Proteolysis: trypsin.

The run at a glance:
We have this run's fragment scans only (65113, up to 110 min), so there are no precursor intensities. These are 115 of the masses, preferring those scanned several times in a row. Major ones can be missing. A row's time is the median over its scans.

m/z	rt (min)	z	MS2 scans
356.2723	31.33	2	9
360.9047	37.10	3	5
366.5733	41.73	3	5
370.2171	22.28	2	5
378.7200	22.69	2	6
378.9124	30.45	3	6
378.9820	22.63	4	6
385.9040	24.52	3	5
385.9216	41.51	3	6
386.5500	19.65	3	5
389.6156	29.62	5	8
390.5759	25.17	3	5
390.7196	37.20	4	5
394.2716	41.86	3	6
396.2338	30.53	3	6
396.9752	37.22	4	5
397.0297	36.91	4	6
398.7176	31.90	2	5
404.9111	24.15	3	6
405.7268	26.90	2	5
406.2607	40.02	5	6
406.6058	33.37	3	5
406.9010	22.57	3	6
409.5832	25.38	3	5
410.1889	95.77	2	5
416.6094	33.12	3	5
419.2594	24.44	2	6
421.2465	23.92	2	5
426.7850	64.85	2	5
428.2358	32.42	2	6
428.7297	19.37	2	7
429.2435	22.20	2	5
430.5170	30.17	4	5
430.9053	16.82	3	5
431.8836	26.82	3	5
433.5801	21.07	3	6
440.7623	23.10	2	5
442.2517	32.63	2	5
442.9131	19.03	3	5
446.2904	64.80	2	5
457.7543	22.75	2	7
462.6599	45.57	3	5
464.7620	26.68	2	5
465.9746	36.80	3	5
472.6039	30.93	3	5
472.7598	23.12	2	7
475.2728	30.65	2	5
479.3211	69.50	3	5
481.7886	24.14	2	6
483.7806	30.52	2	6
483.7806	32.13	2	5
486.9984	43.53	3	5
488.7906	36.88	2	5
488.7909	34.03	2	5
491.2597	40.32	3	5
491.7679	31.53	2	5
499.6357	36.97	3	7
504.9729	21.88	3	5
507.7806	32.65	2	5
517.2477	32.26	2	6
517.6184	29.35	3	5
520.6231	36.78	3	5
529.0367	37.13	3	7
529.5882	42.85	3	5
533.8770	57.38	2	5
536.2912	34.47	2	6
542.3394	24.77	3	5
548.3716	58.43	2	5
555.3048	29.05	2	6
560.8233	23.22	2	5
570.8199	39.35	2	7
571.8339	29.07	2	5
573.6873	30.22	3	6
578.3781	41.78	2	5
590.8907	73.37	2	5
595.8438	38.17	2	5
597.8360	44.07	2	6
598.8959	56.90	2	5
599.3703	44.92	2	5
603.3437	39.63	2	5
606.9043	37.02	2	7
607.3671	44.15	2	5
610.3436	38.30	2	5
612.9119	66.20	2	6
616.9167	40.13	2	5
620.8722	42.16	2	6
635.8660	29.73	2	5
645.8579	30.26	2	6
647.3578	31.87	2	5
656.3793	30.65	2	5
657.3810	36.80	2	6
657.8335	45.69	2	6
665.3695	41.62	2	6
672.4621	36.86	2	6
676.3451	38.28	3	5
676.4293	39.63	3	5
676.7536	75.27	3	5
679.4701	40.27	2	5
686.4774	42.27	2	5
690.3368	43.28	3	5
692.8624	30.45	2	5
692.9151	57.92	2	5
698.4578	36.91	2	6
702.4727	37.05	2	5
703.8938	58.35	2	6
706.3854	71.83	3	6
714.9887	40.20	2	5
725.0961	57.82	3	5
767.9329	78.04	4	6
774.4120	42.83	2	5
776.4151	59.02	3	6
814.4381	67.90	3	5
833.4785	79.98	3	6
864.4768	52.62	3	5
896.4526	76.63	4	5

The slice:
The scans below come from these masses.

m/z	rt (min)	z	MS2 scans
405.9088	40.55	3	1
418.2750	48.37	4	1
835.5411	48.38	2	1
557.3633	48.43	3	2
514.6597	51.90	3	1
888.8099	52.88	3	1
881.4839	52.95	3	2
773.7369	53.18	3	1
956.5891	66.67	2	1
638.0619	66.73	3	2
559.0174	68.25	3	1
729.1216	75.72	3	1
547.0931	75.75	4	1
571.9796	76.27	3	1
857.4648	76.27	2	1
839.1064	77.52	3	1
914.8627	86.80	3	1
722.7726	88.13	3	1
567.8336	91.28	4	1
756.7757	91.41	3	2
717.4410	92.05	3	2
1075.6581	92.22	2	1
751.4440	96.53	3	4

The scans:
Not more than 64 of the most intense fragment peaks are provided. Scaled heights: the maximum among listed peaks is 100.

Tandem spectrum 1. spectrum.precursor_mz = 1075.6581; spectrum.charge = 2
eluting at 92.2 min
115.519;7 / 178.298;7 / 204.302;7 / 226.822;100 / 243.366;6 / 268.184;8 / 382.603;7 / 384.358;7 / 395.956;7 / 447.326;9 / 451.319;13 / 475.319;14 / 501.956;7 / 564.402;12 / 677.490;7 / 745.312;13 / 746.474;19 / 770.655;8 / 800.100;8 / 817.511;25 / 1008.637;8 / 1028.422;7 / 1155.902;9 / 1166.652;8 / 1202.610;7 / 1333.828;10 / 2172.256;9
Assignments: 447.326 = a2; 451.319 = y1; 475.319 = b2; 564.402 = y2; 677.490 = y3; 746.474 = b5; 817.511 = b6; 1008.637 = y6; 1333.828 = y9
Match: [TMTpro]-GITGIAPEVSLMILK[TMTpro] - 0.99

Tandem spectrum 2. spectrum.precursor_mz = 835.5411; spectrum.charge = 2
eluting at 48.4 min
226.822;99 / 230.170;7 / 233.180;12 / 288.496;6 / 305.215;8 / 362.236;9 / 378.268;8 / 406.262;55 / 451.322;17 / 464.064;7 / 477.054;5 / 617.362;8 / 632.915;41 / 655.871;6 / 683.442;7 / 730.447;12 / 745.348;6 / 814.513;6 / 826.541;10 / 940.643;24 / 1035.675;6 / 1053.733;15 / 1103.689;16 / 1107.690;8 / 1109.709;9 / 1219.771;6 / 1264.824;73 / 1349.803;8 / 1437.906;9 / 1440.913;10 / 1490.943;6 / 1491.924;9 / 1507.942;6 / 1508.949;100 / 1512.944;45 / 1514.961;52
Assignments: 305.215 = cleaved tag; 378.268 = a1; 406.262 = b1; 451.322 = y1; 617.362 = b3; 632.915 = y6^2; 730.447 = b4; 814.513 = int. PNLGK[TMTpro]; 826.541 = prec-18^2; 940.643 = y3; 1053.733 = y4; 1219.771 = b6; 1264.824 = y6
Match: [TMTpro]-TPNLGK[TMTpro]K[TMTpro] - 0.85

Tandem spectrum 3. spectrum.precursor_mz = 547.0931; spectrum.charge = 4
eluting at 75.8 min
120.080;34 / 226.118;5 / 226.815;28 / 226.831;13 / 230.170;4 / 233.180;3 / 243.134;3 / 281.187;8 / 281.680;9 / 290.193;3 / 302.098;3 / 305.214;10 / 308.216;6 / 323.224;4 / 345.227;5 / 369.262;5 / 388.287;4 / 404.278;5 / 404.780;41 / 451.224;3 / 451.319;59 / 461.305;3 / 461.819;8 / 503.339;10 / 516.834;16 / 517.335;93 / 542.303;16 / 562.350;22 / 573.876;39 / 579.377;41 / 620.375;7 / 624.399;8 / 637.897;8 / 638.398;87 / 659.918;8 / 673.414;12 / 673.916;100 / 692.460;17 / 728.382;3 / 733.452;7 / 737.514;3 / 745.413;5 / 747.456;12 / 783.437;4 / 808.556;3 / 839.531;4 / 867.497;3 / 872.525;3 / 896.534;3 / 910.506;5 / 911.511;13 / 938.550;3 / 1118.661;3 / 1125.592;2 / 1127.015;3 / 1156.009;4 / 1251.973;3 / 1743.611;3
Assignments: 120.080 = immonium F; 226.118 = int. PQ; 243.134 = int. IE; 281.680 = y2-17^2; 290.193 = y2^2; 305.214 = cleaved tag; 369.262 = b1^2; 404.780 = b2^2; 451.319 = y1; 517.335 = b4^2; 562.350 = y2-17; 573.876 = b5^2; 579.377 = y2; 638.398 = b6^2; 673.916 = b7^2; 692.460 = y3; 737.514 = b1; 747.456 = b8^2; 808.556 = b2; 839.531 = y4
Match: [TMTpro]-K[TMTpro]APQIEAFLQK[TMTpro] - 0.99
Probable second peptide in the scan: [TMTpro]-MLAYQWPGNVR (3+), giving 542.303 = y5; 620.375 = b3; 728.382 = y6; 783.437 = b4

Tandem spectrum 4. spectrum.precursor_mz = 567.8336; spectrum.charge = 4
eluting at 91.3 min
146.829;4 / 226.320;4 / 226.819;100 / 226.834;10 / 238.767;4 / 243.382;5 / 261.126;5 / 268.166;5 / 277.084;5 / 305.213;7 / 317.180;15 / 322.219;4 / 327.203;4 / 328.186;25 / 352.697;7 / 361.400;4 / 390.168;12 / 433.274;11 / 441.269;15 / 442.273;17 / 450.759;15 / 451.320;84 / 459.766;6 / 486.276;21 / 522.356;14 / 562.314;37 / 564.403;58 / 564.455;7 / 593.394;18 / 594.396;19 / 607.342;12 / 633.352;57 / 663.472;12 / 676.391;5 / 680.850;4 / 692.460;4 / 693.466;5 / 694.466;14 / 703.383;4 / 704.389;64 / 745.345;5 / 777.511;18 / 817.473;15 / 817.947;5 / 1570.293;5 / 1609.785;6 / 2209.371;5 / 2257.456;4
Assignments: 261.126 = int. M[Oxidation]I; 277.084 = int. EM[Oxidation]; 305.213 = cleaved tag; 327.203 = int. INV; 390.168 = int. LEM[Oxidation]; 433.274 = b2; 451.320 = y1; 459.766 = y14^4; 562.314 = b3; 564.403 = y2; 633.352 = b4; 663.472 = y3; 676.391 = a5; 704.389 = b5; 777.511 = y4; 817.473 = b6
Match: [TMTpro]-GAEAALTALEM[Oxidation]INVLK[TMTpro] - 0.99

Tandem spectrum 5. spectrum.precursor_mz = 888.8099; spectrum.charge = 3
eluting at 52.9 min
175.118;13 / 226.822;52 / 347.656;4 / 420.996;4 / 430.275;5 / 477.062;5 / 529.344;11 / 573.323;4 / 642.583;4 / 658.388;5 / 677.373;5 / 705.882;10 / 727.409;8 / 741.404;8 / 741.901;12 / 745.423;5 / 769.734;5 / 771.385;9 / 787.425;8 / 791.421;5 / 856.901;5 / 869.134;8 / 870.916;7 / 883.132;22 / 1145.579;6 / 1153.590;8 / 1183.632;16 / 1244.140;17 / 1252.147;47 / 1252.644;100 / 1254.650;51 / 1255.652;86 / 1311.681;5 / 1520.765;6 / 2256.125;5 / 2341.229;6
Assignments: 175.118 = y1; 430.275 = y4; 529.344 = y5; 573.323 = b5^2; 658.388 = y6; 677.373 = b7^2; 705.882 = b8^2; 741.404 = b9^2; 741.901 = b9^2+i; 787.425 = y7; 883.132 = prec-17^3; 1153.590 = b17^2; 1183.632 = y11; 1254.650 = y12; 1311.681 = y13
Match: [TMTpro]-AGK[TMTpro]EEAHGAPLGEEEVALAR with a sodium ion in place of a proton (+21.982 Da) (unlocalised) - 0.90

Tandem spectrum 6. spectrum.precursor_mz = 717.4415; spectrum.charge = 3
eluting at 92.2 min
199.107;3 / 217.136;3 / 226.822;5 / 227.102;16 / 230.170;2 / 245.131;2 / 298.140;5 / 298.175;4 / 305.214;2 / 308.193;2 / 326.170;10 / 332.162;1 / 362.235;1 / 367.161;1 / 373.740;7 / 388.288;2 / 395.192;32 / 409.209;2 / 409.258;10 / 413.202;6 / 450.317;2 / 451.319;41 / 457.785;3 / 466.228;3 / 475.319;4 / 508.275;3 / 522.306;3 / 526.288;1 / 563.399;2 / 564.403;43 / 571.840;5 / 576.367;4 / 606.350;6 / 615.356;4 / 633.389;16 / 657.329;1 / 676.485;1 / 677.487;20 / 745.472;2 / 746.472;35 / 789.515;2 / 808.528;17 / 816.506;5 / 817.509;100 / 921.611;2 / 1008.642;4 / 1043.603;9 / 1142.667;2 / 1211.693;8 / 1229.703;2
The same neutral mass as scan 1, in a different charge state and at about the same time. Shared peaks include that scan's b2, b5, b6, y1, y2, y3 and y6.
Assignments: 199.107 = int. PE-28; 217.136 = int. LM-28; 227.102 = int. PE; 245.131 = int. LM; 298.140 = int. APE; 305.214 = cleaved tag; 326.170 = int. PEV; 332.162 = int. SLM; 362.235 = b1; 413.202 = int. PEVS; 451.319 = y1; 475.319 = b2; 526.288 = int. PEVSL; 564.403 = y2; 576.367 = b3; 633.389 = b4; 657.329 = int. PEVSLM; 677.487 = y3; 746.472 = b5; 789.515 = a6; 808.528 = y4; 817.509 = b6; 921.611 = y5; 1008.642 = y6; 1043.603 = b8; 1142.667 = b9; 1211.693 = b10-18; 1229.703 = b10
Match: [TMTpro]-GITGIAPEVSLMILK[TMTpro] - 0.99

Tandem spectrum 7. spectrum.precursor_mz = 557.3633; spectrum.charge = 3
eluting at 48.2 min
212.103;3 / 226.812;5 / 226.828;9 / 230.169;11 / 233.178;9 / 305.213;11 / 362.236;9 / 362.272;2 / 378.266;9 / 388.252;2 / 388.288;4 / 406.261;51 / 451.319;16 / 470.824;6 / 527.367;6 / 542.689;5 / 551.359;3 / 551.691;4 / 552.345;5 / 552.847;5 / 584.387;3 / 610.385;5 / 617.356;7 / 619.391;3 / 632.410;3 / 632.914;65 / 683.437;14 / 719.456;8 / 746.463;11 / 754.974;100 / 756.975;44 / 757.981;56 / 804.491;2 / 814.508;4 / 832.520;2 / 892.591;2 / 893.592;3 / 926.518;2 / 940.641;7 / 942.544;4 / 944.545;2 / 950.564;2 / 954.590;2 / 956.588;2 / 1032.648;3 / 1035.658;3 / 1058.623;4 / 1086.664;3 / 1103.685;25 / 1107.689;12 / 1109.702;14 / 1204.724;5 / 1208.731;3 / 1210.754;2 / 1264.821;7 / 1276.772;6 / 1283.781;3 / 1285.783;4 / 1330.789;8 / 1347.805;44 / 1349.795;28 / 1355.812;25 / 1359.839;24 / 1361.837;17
The same neutral mass as scan 2, at another charge and at about the same time. Shared peaks include that scan's b1, b3, y1, y3, y6 and y6^2.
Assignments: 305.213 = cleaved tag; 378.266 = a1; 406.261 = b1; 451.319 = y1; 470.824 = y3^2; 527.367 = y4^2; 551.359 = prec-18^3; 551.691 = prec-17^3; 584.387 = y5^2; 610.385 = b6^2; 617.356 = b3; 632.914 = y6^2; 814.508 = int. PNLGK[TMTpro]; 940.641 = y3; 1264.821 = y6
Match: [TMTpro]-TPNLGK[TMTpro]K[TMTpro] - 0.99

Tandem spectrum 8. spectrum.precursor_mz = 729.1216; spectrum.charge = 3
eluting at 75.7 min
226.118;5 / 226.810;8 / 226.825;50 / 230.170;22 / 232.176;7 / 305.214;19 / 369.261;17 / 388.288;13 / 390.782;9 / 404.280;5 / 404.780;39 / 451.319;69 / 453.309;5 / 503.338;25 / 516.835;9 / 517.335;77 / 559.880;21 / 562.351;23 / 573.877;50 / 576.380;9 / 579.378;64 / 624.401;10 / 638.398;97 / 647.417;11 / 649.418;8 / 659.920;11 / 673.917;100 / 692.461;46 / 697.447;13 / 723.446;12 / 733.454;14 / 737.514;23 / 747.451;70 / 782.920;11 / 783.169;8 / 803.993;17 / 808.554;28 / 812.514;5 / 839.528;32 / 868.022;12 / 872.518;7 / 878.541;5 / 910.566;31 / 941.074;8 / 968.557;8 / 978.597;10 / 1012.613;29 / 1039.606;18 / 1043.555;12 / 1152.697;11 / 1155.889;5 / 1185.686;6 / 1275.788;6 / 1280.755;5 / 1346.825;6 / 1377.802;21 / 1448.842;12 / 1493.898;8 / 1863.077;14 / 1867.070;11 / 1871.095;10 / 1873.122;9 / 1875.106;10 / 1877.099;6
Same neutral mass as scan 3, in a different charge state and at about the same time. The peaks in common include scan 3's b5^2, b6^2, b7^2, b8^2, y1, y2, y3 and y4.
Assignments: 226.118 = int. PQ; 305.214 = cleaved tag; 369.261 = b1^2; 404.780 = b2^2; 451.319 = y1; 453.309 = b3^2; 517.335 = b4^2; 562.351 = y2-17; 573.877 = b5^2; 579.378 = y2; 638.398 = b6^2; 673.917 = b7^2; 692.461 = y3; 723.446 = prec-17^3; 737.514 = b1; 747.451 = b8^2; 803.993 = b9^2; 808.554 = b2; 839.528 = y4; 868.022 = b10^2; 910.566 = y5; 1039.606 = y6; 1152.697 = y7; 1275.788 = b6; 1280.755 = y8; 1346.825 = b7; 1377.802 = y9; 1448.842 = y10; 1493.898 = b8
Match: [TMTpro]-K[TMTpro]APQIEAFLQK[TMTpro] - 0.99

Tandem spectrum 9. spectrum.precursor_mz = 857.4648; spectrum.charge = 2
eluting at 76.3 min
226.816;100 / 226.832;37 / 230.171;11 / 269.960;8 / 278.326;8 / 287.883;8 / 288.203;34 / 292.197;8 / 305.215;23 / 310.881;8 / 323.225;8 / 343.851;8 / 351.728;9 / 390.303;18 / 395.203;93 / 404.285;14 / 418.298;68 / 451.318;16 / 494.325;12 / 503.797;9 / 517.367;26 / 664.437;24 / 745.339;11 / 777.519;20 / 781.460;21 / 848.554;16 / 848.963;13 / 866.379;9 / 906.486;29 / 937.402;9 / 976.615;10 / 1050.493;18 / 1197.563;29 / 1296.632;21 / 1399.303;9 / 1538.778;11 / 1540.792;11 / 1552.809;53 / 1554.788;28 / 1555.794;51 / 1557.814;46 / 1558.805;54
Assignments: 305.215 = cleaved tag; 390.303 = a1; 395.203 = y3; 418.298 = b1; 517.367 = b2; 664.437 = b3; 777.519 = b4; 848.554 = b5; 866.379 = y7; 976.615 = b6; 1050.493 = y9; 1197.563 = y10; 1296.632 = y11
Match: [TMTpro]-LVFLAQNNDGYR - 0.99

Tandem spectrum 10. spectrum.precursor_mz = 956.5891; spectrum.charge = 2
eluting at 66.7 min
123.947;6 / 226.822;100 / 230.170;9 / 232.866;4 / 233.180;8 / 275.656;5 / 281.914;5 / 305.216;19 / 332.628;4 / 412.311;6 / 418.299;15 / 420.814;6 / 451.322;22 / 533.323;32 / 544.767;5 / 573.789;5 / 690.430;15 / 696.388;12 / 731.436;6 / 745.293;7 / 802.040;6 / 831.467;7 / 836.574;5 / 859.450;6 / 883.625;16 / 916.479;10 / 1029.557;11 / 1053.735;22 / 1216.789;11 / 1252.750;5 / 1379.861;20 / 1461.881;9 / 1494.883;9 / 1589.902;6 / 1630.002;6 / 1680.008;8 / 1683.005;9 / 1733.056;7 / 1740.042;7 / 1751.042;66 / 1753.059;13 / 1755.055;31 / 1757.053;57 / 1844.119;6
Assignments: 305.216 = cleaved tag; 418.299 = b1; 451.322 = y1; 533.323 = b2; 690.430 = y6^2; 696.388 = b3; 731.436 = b7^2; 859.450 = b4; 883.625 = y2; 916.479 = b5; 1029.557 = b6; 1053.735 = y4; 1216.789 = y5; 1379.861 = y6; 1461.881 = b7; 1494.883 = y7
Match: [TMTpro]-LDYYGLK[TMTpro]K[TMTpro] - 0.99

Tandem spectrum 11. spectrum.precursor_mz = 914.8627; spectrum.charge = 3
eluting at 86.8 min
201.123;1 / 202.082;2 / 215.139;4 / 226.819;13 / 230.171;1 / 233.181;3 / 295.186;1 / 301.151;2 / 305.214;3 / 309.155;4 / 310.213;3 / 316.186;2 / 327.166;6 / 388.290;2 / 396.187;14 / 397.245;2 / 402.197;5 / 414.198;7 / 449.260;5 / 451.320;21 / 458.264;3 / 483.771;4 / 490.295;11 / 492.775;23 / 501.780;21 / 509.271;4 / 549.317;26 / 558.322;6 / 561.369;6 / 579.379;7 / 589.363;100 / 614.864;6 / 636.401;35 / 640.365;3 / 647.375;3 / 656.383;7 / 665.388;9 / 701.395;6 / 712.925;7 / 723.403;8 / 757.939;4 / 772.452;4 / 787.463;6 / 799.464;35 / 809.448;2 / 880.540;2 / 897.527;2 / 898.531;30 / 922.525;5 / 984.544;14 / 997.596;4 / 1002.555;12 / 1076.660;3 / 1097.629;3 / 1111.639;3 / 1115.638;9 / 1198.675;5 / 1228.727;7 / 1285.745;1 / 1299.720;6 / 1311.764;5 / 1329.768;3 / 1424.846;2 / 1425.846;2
Assignments: 201.123 = int. SI; 202.082 = int. SN; 215.139 = int. LT; 301.151 = int. SNV; 305.214 = cleaved tag; 309.155 = int. PTQ-18; 316.186 = int. TIT; 327.166 = int. PTQ; 402.197 = int. TSNV; 414.198 = int. PTQS; 451.320 = y1; 490.295 = b2; 561.369 = a3; 579.379 = y2; 589.363 = b3; 636.401 = y3; 640.365 = int. PTQSIL; 787.463 = b5; 799.464 = y4; 898.531 = y5; 984.544 = b7-18; 997.596 = y6; 1002.555 = b7; 1097.629 = b8-18; 1111.639 = y7; 1115.638 = b8; 1198.675 = y8; 1228.727 = b9; 1299.720 = y9; 1311.764 = b10-18; 1329.768 = b10; 1424.846 = b11-18; 1425.846 = b11-18+i
Match: [TMTpro]-NAVPTQSILTITSNVVYGQK[TMTpro] as its M+1 isotope - 0.90

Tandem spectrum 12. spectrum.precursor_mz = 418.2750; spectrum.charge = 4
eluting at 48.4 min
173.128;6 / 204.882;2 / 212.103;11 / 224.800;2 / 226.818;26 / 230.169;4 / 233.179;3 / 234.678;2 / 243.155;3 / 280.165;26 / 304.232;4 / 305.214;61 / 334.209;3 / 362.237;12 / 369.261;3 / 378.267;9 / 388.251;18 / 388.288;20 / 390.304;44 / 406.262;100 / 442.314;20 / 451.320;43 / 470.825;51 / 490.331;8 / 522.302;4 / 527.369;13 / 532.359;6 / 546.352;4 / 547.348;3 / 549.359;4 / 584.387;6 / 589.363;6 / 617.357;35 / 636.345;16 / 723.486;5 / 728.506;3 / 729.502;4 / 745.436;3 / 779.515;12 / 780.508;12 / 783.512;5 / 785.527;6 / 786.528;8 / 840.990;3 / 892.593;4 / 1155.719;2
The same neutral mass as scan 7, at another charge and at about the same time. Recurring here: scan 7's b1, b3, y1, y3^2, y4^2 and y5^2.
Assignments: 212.103 = int. PN; 305.214 = cleaved tag; 378.267 = a1; 406.262 = b1; 442.314 = y2^2; 451.320 = y1; 470.825 = y3^2; 490.331 = int. GK[TMTpro]; 527.369 = y4^2; 584.387 = y5^2; 589.363 = a3; 617.357 = b3
Match: [TMTpro]-TPNLGK[TMTpro]K[TMTpro] - 0.99

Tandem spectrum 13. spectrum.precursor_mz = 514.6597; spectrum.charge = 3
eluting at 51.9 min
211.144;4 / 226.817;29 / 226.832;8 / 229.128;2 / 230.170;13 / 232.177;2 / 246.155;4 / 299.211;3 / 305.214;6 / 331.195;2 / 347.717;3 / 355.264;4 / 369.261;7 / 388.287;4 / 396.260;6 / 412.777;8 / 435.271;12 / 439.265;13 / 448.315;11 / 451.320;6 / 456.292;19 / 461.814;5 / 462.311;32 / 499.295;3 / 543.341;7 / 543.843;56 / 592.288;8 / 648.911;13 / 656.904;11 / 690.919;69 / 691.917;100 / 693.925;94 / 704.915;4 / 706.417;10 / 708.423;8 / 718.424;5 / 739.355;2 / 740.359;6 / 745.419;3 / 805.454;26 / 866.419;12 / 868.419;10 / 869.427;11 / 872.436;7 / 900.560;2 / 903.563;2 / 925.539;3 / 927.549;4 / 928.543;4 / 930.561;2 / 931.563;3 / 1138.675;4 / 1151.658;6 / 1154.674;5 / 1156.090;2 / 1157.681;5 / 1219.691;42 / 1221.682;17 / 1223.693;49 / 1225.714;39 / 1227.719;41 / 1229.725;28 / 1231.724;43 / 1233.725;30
Assignments: 229.128 = y2-17; 246.155 = y2; 305.214 = cleaved tag; 369.261 = b1^2; 412.777 = b2^2; 439.265 = y4-17; 456.292 = y4; 462.311 = b3^2; 543.843 = b4^2; 648.911 = b6^2; 718.424 = y6; 805.454 = y7
Match: [TMTpro]-K[TMTpro]SVYPLAR - 0.99

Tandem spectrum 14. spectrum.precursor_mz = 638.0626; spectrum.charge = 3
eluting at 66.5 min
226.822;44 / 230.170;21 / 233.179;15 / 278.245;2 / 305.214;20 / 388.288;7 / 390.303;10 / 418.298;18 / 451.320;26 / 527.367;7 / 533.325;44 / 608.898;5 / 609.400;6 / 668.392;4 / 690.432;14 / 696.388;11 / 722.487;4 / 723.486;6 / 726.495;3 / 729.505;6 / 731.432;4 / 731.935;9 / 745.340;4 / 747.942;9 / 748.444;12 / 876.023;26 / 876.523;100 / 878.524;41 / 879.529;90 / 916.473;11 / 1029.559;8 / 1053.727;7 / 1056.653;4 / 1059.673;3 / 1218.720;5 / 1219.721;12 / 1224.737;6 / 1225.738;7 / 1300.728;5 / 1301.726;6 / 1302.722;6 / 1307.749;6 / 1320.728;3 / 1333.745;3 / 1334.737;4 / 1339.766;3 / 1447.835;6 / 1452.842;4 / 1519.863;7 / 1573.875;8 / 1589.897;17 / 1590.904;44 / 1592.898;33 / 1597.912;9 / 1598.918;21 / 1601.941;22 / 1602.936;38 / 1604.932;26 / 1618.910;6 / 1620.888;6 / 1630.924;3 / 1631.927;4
The same neutral mass as scan 10, in a different charge state and at about the same time. Shared peaks include that scan's b2, b3, b5, b6, b7^2, y1, y4 and y6^2.
Assignments: 305.214 = cleaved tag; 390.303 = a1; 418.298 = b1; 451.320 = y1; 527.367 = y4^2; 533.325 = b2; 608.898 = y5^2; 609.400 = y5^2+i; 668.392 = a3; 690.432 = y6^2; 696.388 = b3; 731.432 = b7^2; 747.942 = y7^2; 748.444 = y7^2+i; 916.473 = b5; 1029.559 = b6; 1053.727 = y4
Match: [TMTpro]-LDYYGLK[TMTpro]K[TMTpro] - 0.99

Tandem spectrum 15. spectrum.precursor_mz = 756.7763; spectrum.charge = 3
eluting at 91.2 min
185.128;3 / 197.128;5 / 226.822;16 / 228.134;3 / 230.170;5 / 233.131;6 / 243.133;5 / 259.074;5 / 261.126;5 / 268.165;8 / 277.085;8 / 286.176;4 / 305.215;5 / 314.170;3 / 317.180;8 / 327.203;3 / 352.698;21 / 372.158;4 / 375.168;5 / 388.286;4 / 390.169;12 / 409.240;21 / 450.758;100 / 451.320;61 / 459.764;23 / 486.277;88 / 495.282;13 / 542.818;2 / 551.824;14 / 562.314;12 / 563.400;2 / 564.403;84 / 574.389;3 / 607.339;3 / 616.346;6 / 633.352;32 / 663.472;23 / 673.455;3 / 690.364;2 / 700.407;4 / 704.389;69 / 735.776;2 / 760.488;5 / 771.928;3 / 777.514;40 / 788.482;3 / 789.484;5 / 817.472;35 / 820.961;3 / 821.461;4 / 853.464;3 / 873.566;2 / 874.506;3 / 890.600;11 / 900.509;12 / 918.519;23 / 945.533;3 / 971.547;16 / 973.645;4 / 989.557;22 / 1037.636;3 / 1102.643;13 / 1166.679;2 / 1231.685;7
The same neutral mass as scan 4, at another charge and at about the same time. The peaks in common include that scan's b3, b4, b5, b6, y1, y2, y3 and y4.
Assignments: 185.128 = int. AL; 228.134 = int. IN; 233.131 = int. M[Oxidation]I-28; 243.133 = int. LE; 259.074 = int. EM[Oxidation]-18; 261.126 = int. M[Oxidation]I; 268.165 = int. ALT-18; 277.085 = int. EM[Oxidation]; 286.176 = int. ALT; 305.215 = cleaved tag; 314.170 = int. ALE; 327.203 = int. INV; 372.158 = int. LEM[Oxidation]-18; 375.168 = int. M[Oxidation]IN; 390.169 = int. LEM[Oxidation]; 451.320 = y1; 562.314 = b3; 564.403 = y2; 633.352 = b4; 663.472 = y3; 704.389 = b5; 760.488 = y4-17; 777.514 = y4; 817.472 = b6; 873.566 = y5-17; 890.600 = y5; 900.509 = b7-18; 918.519 = b7; 945.533 = y15-17^2; 971.547 = b8-18; 989.557 = b8; 1037.636 = y6; 1102.643 = b9; 1166.679 = y7; 1231.685 = b10
Match: [TMTpro]-GAEAALTALEM[Oxidation]INVLK[TMTpro] - 0.99

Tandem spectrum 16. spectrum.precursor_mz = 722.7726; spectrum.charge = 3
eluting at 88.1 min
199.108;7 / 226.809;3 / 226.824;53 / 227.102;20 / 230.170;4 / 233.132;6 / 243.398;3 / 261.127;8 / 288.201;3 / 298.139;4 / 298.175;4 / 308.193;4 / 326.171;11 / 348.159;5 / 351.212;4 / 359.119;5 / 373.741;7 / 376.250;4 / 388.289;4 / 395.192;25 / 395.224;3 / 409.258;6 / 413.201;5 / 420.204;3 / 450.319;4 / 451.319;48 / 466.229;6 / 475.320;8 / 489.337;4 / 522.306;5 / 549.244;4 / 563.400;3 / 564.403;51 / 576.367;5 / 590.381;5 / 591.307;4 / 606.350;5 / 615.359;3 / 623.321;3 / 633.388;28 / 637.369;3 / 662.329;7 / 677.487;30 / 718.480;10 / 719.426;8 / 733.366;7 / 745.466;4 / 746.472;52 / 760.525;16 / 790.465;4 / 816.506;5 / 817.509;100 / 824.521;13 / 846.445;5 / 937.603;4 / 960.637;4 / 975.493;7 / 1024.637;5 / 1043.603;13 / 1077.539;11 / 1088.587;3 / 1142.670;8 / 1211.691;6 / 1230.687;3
Relative to scan 6, the neutral mass is about 15.99 Da heavier. The peaks in common include scan 6's b4, b5, b6, b8, b9, y1, y2 and y3. Moved by the same mass: scan 6's y4 to 824.521, y5 to 937.603, y6 to 1024.637.
Assignments: 199.108 = int. PE-28; 227.102 = int. PE; 233.132 = int. LM[Oxidation]-28; 261.127 = int. LM[Oxidation]; 298.139 = int. APE; 326.171 = int. PEV; 348.159 = int. SLM[Oxidation]; 413.201 = int. PEVS; 451.319 = y1; 475.320 = b2; 564.403 = y2; 576.367 = b3; 633.388 = b4; 677.487 = y3; 718.480 = a5; 746.472 = b5; 760.525 = y4-64; 817.509 = b6; 824.521 = y4; 937.603 = y5; 960.637 = y6-64; 1024.637 = y6; 1043.603 = b8; 1142.670 = b9; 1211.691 = b10-18
Match: [TMTpro]-GITGIAPEVSLM[Oxidation]ILK[TMTpro] - 0.99

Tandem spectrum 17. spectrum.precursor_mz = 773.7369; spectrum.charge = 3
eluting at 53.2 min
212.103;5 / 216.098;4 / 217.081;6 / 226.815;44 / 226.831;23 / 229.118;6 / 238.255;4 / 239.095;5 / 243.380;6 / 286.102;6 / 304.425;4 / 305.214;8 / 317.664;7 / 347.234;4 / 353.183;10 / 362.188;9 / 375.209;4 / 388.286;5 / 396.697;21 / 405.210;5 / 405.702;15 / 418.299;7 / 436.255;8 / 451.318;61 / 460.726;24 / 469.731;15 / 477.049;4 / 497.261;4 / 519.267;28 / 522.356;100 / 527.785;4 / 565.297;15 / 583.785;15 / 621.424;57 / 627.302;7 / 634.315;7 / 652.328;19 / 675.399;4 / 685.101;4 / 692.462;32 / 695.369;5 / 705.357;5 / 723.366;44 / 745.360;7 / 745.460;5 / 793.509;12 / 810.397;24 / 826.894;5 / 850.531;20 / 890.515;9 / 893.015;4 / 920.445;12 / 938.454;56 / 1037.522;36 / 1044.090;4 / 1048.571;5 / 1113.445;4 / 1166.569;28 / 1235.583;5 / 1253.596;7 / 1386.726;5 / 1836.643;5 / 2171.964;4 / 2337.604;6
Assignments: 216.098 = int. SQ; 217.081 = int. ES; 229.118 = int. VE; 305.214 = cleaved tag; 436.255 = b1; 451.318 = y1; 522.356 = y2; 565.297 = b2; 621.424 = y3; 634.315 = b3-18; 652.328 = b3; 692.462 = y4; 695.369 = a4; 705.357 = b4-18; 723.366 = b4; 793.509 = y5; 810.397 = b5; 850.531 = y6; 920.445 = b6-18; 938.454 = b6; 1037.522 = b7; 1166.569 = b8; 1235.583 = b9-18; 1253.596 = b9
Match: [TMTpro]-MESASQVESSEGTAVAK[TMTpro] - 0.99

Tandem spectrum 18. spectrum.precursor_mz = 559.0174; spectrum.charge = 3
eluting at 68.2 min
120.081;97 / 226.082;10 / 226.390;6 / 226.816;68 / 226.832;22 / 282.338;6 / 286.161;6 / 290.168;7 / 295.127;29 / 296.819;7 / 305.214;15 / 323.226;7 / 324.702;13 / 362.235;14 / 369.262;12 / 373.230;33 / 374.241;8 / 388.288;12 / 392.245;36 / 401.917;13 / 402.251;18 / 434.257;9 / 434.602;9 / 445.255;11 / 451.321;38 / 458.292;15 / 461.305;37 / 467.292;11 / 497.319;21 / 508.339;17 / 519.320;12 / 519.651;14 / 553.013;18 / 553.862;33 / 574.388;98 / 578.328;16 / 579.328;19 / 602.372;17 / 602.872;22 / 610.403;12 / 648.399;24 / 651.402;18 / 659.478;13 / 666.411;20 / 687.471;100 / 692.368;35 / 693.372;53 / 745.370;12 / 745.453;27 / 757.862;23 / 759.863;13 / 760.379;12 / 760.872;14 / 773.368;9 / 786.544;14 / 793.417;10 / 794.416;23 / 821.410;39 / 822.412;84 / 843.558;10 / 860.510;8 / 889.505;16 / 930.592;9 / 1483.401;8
Assignments: 305.214 = cleaved tag; 324.702 = y4^2; 362.235 = b1; 373.230 = y5^2; 445.255 = y7^2; 451.321 = y1; 461.305 = b2; 508.339 = y2; 553.013 = prec-18^3; 574.388 = b3; 648.399 = y4; 659.478 = a4; 687.471 = b4; 745.453 = y5; 786.544 = b5; 843.558 = b6; 889.505 = y7; 930.592 = b7
Match: [TMTpro]-GVLLVGSPGT[Dehydrated]GK[TMTpro] - 0.80

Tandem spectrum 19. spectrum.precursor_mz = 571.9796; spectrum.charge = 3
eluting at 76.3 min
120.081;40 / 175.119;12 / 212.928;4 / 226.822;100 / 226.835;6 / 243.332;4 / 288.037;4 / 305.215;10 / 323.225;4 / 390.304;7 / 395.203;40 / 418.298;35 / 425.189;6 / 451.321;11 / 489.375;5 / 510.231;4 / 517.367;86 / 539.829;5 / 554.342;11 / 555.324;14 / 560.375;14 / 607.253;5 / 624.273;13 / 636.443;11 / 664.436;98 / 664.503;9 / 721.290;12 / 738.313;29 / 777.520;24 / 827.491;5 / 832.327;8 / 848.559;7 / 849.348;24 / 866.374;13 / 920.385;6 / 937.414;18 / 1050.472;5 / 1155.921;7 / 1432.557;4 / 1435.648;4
The same neutral mass as scan 9, at another charge and at about the same time. Recurring here: that scan's b1, b2, b3, b4, b5, y3 and y7.
Assignments: 120.081 = immonium F; 175.119 = y1; 305.215 = cleaved tag; 390.304 = a1; 395.203 = y3; 418.298 = b1; 489.375 = a2; 510.231 = y4; 517.367 = b2; 607.253 = y5-17; 624.273 = y5; 636.443 = a3; 664.436 = b3; 721.290 = y6-17; 738.313 = y6; 777.520 = b4; 848.559 = b5; 849.348 = y7-17; 866.374 = y7; 920.385 = y8-17; 937.414 = y8
Match: [TMTpro]-LVFLAQNNDGYR - 0.99

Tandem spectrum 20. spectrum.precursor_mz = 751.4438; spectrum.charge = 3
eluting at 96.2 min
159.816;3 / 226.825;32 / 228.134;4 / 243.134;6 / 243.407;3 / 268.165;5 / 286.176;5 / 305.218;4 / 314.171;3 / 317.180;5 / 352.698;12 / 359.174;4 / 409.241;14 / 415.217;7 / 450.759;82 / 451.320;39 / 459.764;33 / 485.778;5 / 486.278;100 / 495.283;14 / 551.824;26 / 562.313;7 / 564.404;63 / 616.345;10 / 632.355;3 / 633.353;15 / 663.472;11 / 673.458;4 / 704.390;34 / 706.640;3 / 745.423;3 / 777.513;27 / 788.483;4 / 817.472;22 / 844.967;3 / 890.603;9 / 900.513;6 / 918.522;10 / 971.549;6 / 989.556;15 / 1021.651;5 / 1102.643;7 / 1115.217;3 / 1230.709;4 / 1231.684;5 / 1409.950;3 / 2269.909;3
Compared with scan 4, the neutral mass is about 16.00 Da lighter. Recurring here: scan 4's b3, b4, b5, b6, y1, y2, y3 and y4.
Assignments: 228.134 = int. IN; 243.134 = int. LE; 268.165 = int. ALT-18; 286.176 = int. ALT; 314.171 = int. ALE; 359.174 = int. MIN; 415.217 = int. TALE; 451.320 = y1; 562.313 = b3; 564.404 = y2; 633.353 = b4; 663.472 = y3; 704.390 = b5; 777.513 = y4; 817.472 = b6; 890.603 = y5; 900.513 = b7-18; 918.522 = b7; 971.549 = b8-18; 989.556 = b8; 1102.643 = b9; 1231.684 = b10
Match: [TMTpro]-GAEAALTALEMINVLK[TMTpro] - 0.99

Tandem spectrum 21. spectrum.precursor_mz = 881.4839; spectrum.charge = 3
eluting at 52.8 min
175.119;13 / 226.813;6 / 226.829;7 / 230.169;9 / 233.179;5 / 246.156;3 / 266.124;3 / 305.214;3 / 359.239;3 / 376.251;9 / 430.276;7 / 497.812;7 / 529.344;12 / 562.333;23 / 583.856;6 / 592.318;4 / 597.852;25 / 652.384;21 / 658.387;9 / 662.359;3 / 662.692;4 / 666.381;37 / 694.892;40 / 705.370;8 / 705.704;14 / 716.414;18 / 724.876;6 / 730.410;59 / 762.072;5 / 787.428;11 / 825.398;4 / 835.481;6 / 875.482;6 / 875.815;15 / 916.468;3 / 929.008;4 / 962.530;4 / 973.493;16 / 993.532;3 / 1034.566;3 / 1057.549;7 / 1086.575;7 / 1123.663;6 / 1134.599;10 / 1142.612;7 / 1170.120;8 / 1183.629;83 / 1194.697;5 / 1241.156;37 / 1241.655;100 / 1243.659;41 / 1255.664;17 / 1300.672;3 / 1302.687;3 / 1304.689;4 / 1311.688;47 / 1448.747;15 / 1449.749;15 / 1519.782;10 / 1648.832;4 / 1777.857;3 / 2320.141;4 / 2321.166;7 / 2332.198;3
Relative to scan 5, the neutral mass is about 21.98 Da lighter. Recurring here: that scan's y1, y4, y5, y6, y7, y11 and y13. Shifted by that mass, divided by the ion's charge: scan 5's b5^2 to 562.333, b7^2 to 666.381, b8^2 to 694.892, b9^2 to 730.410, b17^2 to 1142.612.
Assignments: 175.119 = y1; 246.156 = y2; 266.124 = int. AHG; 305.214 = cleaved tag; 359.239 = y3; 376.251 = b1; 430.276 = y4; 497.812 = b4^2; 529.344 = y5; 562.333 = b5^2; 592.318 = y11^2; 597.852 = b6^2; 658.387 = y6; 666.381 = b7^2; 694.892 = b8^2; 724.876 = y14^2; 730.410 = b9^2; 787.428 = y7; 835.481 = b11^2; 875.482 = prec-18^3; 875.815 = prec-17^3; 916.468 = y8; 973.493 = y9; 1057.549 = b15^2; 1086.575 = y10; 1123.663 = b5; 1142.612 = b17^2; 1183.629 = y11; 1194.697 = b6; 1311.688 = y13; 1448.747 = y14; 1449.749 = y14+i; 1519.782 = y15; 1648.832 = y16; 1777.857 = y17
Match: [TMTpro]-AGK[TMTpro]EEAHGAPLGEEEVALAR - 0.99

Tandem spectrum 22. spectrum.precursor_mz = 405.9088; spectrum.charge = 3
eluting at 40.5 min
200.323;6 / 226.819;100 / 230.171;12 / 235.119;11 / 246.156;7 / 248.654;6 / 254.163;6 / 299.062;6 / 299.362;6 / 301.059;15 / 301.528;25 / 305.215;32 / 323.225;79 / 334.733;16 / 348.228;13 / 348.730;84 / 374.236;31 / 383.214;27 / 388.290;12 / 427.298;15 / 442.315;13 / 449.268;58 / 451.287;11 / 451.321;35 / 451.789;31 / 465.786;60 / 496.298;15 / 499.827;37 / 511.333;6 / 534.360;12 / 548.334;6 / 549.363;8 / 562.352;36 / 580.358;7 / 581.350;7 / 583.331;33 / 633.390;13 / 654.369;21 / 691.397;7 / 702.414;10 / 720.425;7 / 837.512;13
Assignments: 246.156 = y2; 248.654 = y4^2; 305.215 = cleaved tag; 383.214 = y3; 449.268 = b2; 496.298 = y4; 534.360 = a3; 562.352 = b3; 583.331 = y5; 633.390 = b4; 654.369 = y6; 702.414 = b5-18; 720.425 = b5
Match: [TMTpro]-SGLASLHAR - 0.99

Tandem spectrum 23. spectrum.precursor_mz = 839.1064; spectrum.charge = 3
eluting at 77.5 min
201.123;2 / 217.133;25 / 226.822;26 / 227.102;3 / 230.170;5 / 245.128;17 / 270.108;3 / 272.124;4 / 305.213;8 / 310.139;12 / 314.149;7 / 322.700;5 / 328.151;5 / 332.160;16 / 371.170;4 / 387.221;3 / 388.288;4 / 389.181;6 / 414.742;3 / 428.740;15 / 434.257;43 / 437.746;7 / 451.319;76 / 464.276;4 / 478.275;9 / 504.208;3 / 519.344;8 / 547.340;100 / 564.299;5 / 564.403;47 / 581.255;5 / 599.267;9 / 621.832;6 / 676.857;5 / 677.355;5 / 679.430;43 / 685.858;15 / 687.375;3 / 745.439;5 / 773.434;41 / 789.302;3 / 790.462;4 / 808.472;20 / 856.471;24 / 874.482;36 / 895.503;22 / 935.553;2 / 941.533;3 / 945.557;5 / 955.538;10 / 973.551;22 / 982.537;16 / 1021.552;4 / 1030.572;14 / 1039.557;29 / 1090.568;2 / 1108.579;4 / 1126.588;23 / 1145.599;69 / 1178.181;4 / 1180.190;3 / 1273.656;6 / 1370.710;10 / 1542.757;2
Assignments: 201.123 = int. TV; 217.133 = int. PF-28; 227.102 = int. PE; 245.128 = int. PF; 270.108 = int. GDP; 272.124 = int. VGD; 305.213 = cleaved tag; 310.139 = int. PET-18; 314.149 = int. PFS-18; 328.151 = int. PET; 332.160 = int. PFS; 389.181 = int. PFSG; 434.257 = b1; 451.319 = y1; 519.344 = a2; 547.340 = b2; 564.403 = y2; 599.267 = int. PETVGD; 676.857 = y10-18^2; 677.355 = y10-18^2+i; 679.430 = y3; 685.858 = y10^2; 745.439 = a4; 773.434 = b4; 790.462 = y4-18; 808.472 = y4; 856.471 = b5-18; 874.482 = b5; 895.503 = y5; 945.557 = a6; 955.538 = b6-18; 973.551 = b6; 982.537 = y6; 1021.552 = y7-18; 1030.572 = b7; 1039.557 = y7; 1108.579 = y8-18; 1126.588 = y8; 1145.599 = b8; 1273.656 = y9; 1370.710 = y10; 1542.757 = y12
Match: [TMTpro]-ELPETVGDPFSGSSEDLK[TMTpro] - 0.99

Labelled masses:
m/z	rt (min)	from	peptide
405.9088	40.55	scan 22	[TMTpro]-SGLASLHAR
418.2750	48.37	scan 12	[TMTpro]-TPNLGK[TMTpro]K[TMTpro]
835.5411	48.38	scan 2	[TMTpro]-TPNLGK[TMTpro]K[TMTpro]
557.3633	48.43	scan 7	[TMTpro]-TPNLGK[TMTpro]K[TMTpro]
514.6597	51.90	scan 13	[TMTpro]-K[TMTpro]SVYPLAR
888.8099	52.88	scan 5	[TMTpro]-AGK[TMTpro]EEAHGAPLGEEEVALAR with a sodium ion in place of a proton (+21.982 Da); the site is not settled
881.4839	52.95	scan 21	[TMTpro]-AGK[TMTpro]EEAHGAPLGEEEVALAR
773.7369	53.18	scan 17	[TMTpro]-MESASQVESSEGTAVAK[TMTpro]
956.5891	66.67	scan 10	[TMTpro]-LDYYGLK[TMTpro]K[TMTpro]
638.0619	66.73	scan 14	[TMTpro]-LDYYGLK[TMTpro]K[TMTpro]
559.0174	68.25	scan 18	[TMTpro]-GVLLVGSPGT[Dehydrated]GK[TMTpro] (uncertain)
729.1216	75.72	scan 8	[TMTpro]-K[TMTpro]APQIEAFLQK[TMTpro]
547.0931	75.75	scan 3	[TMTpro]-K[TMTpro]APQIEAFLQK[TMTpro]
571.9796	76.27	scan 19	[TMTpro]-LVFLAQNNDGYR
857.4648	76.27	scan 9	[TMTpro]-LVFLAQNNDGYR
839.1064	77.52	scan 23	[TMTpro]-ELPETVGDPFSGSSEDLK[TMTpro]
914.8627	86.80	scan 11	[TMTpro]-NAVPTQSILTITSNVVYGQK[TMTpro] as its M+1 isotope
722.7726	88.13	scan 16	[TMTpro]-GITGIAPEVSLM[Oxidation]ILK[TMTpro]
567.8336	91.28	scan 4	[TMTpro]-GAEAALTALEM[Oxidation]INVLK[TMTpro]
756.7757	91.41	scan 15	[TMTpro]-GAEAALTALEM[Oxidation]INVLK[TMTpro]
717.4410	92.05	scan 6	[TMTpro]-GITGIAPEVSLMILK[TMTpro]
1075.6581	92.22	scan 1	[TMTpro]-GITGIAPEVSLMILK[TMTpro]
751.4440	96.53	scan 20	[TMTpro]-GAEAALTALEMINVLK[TMTpro]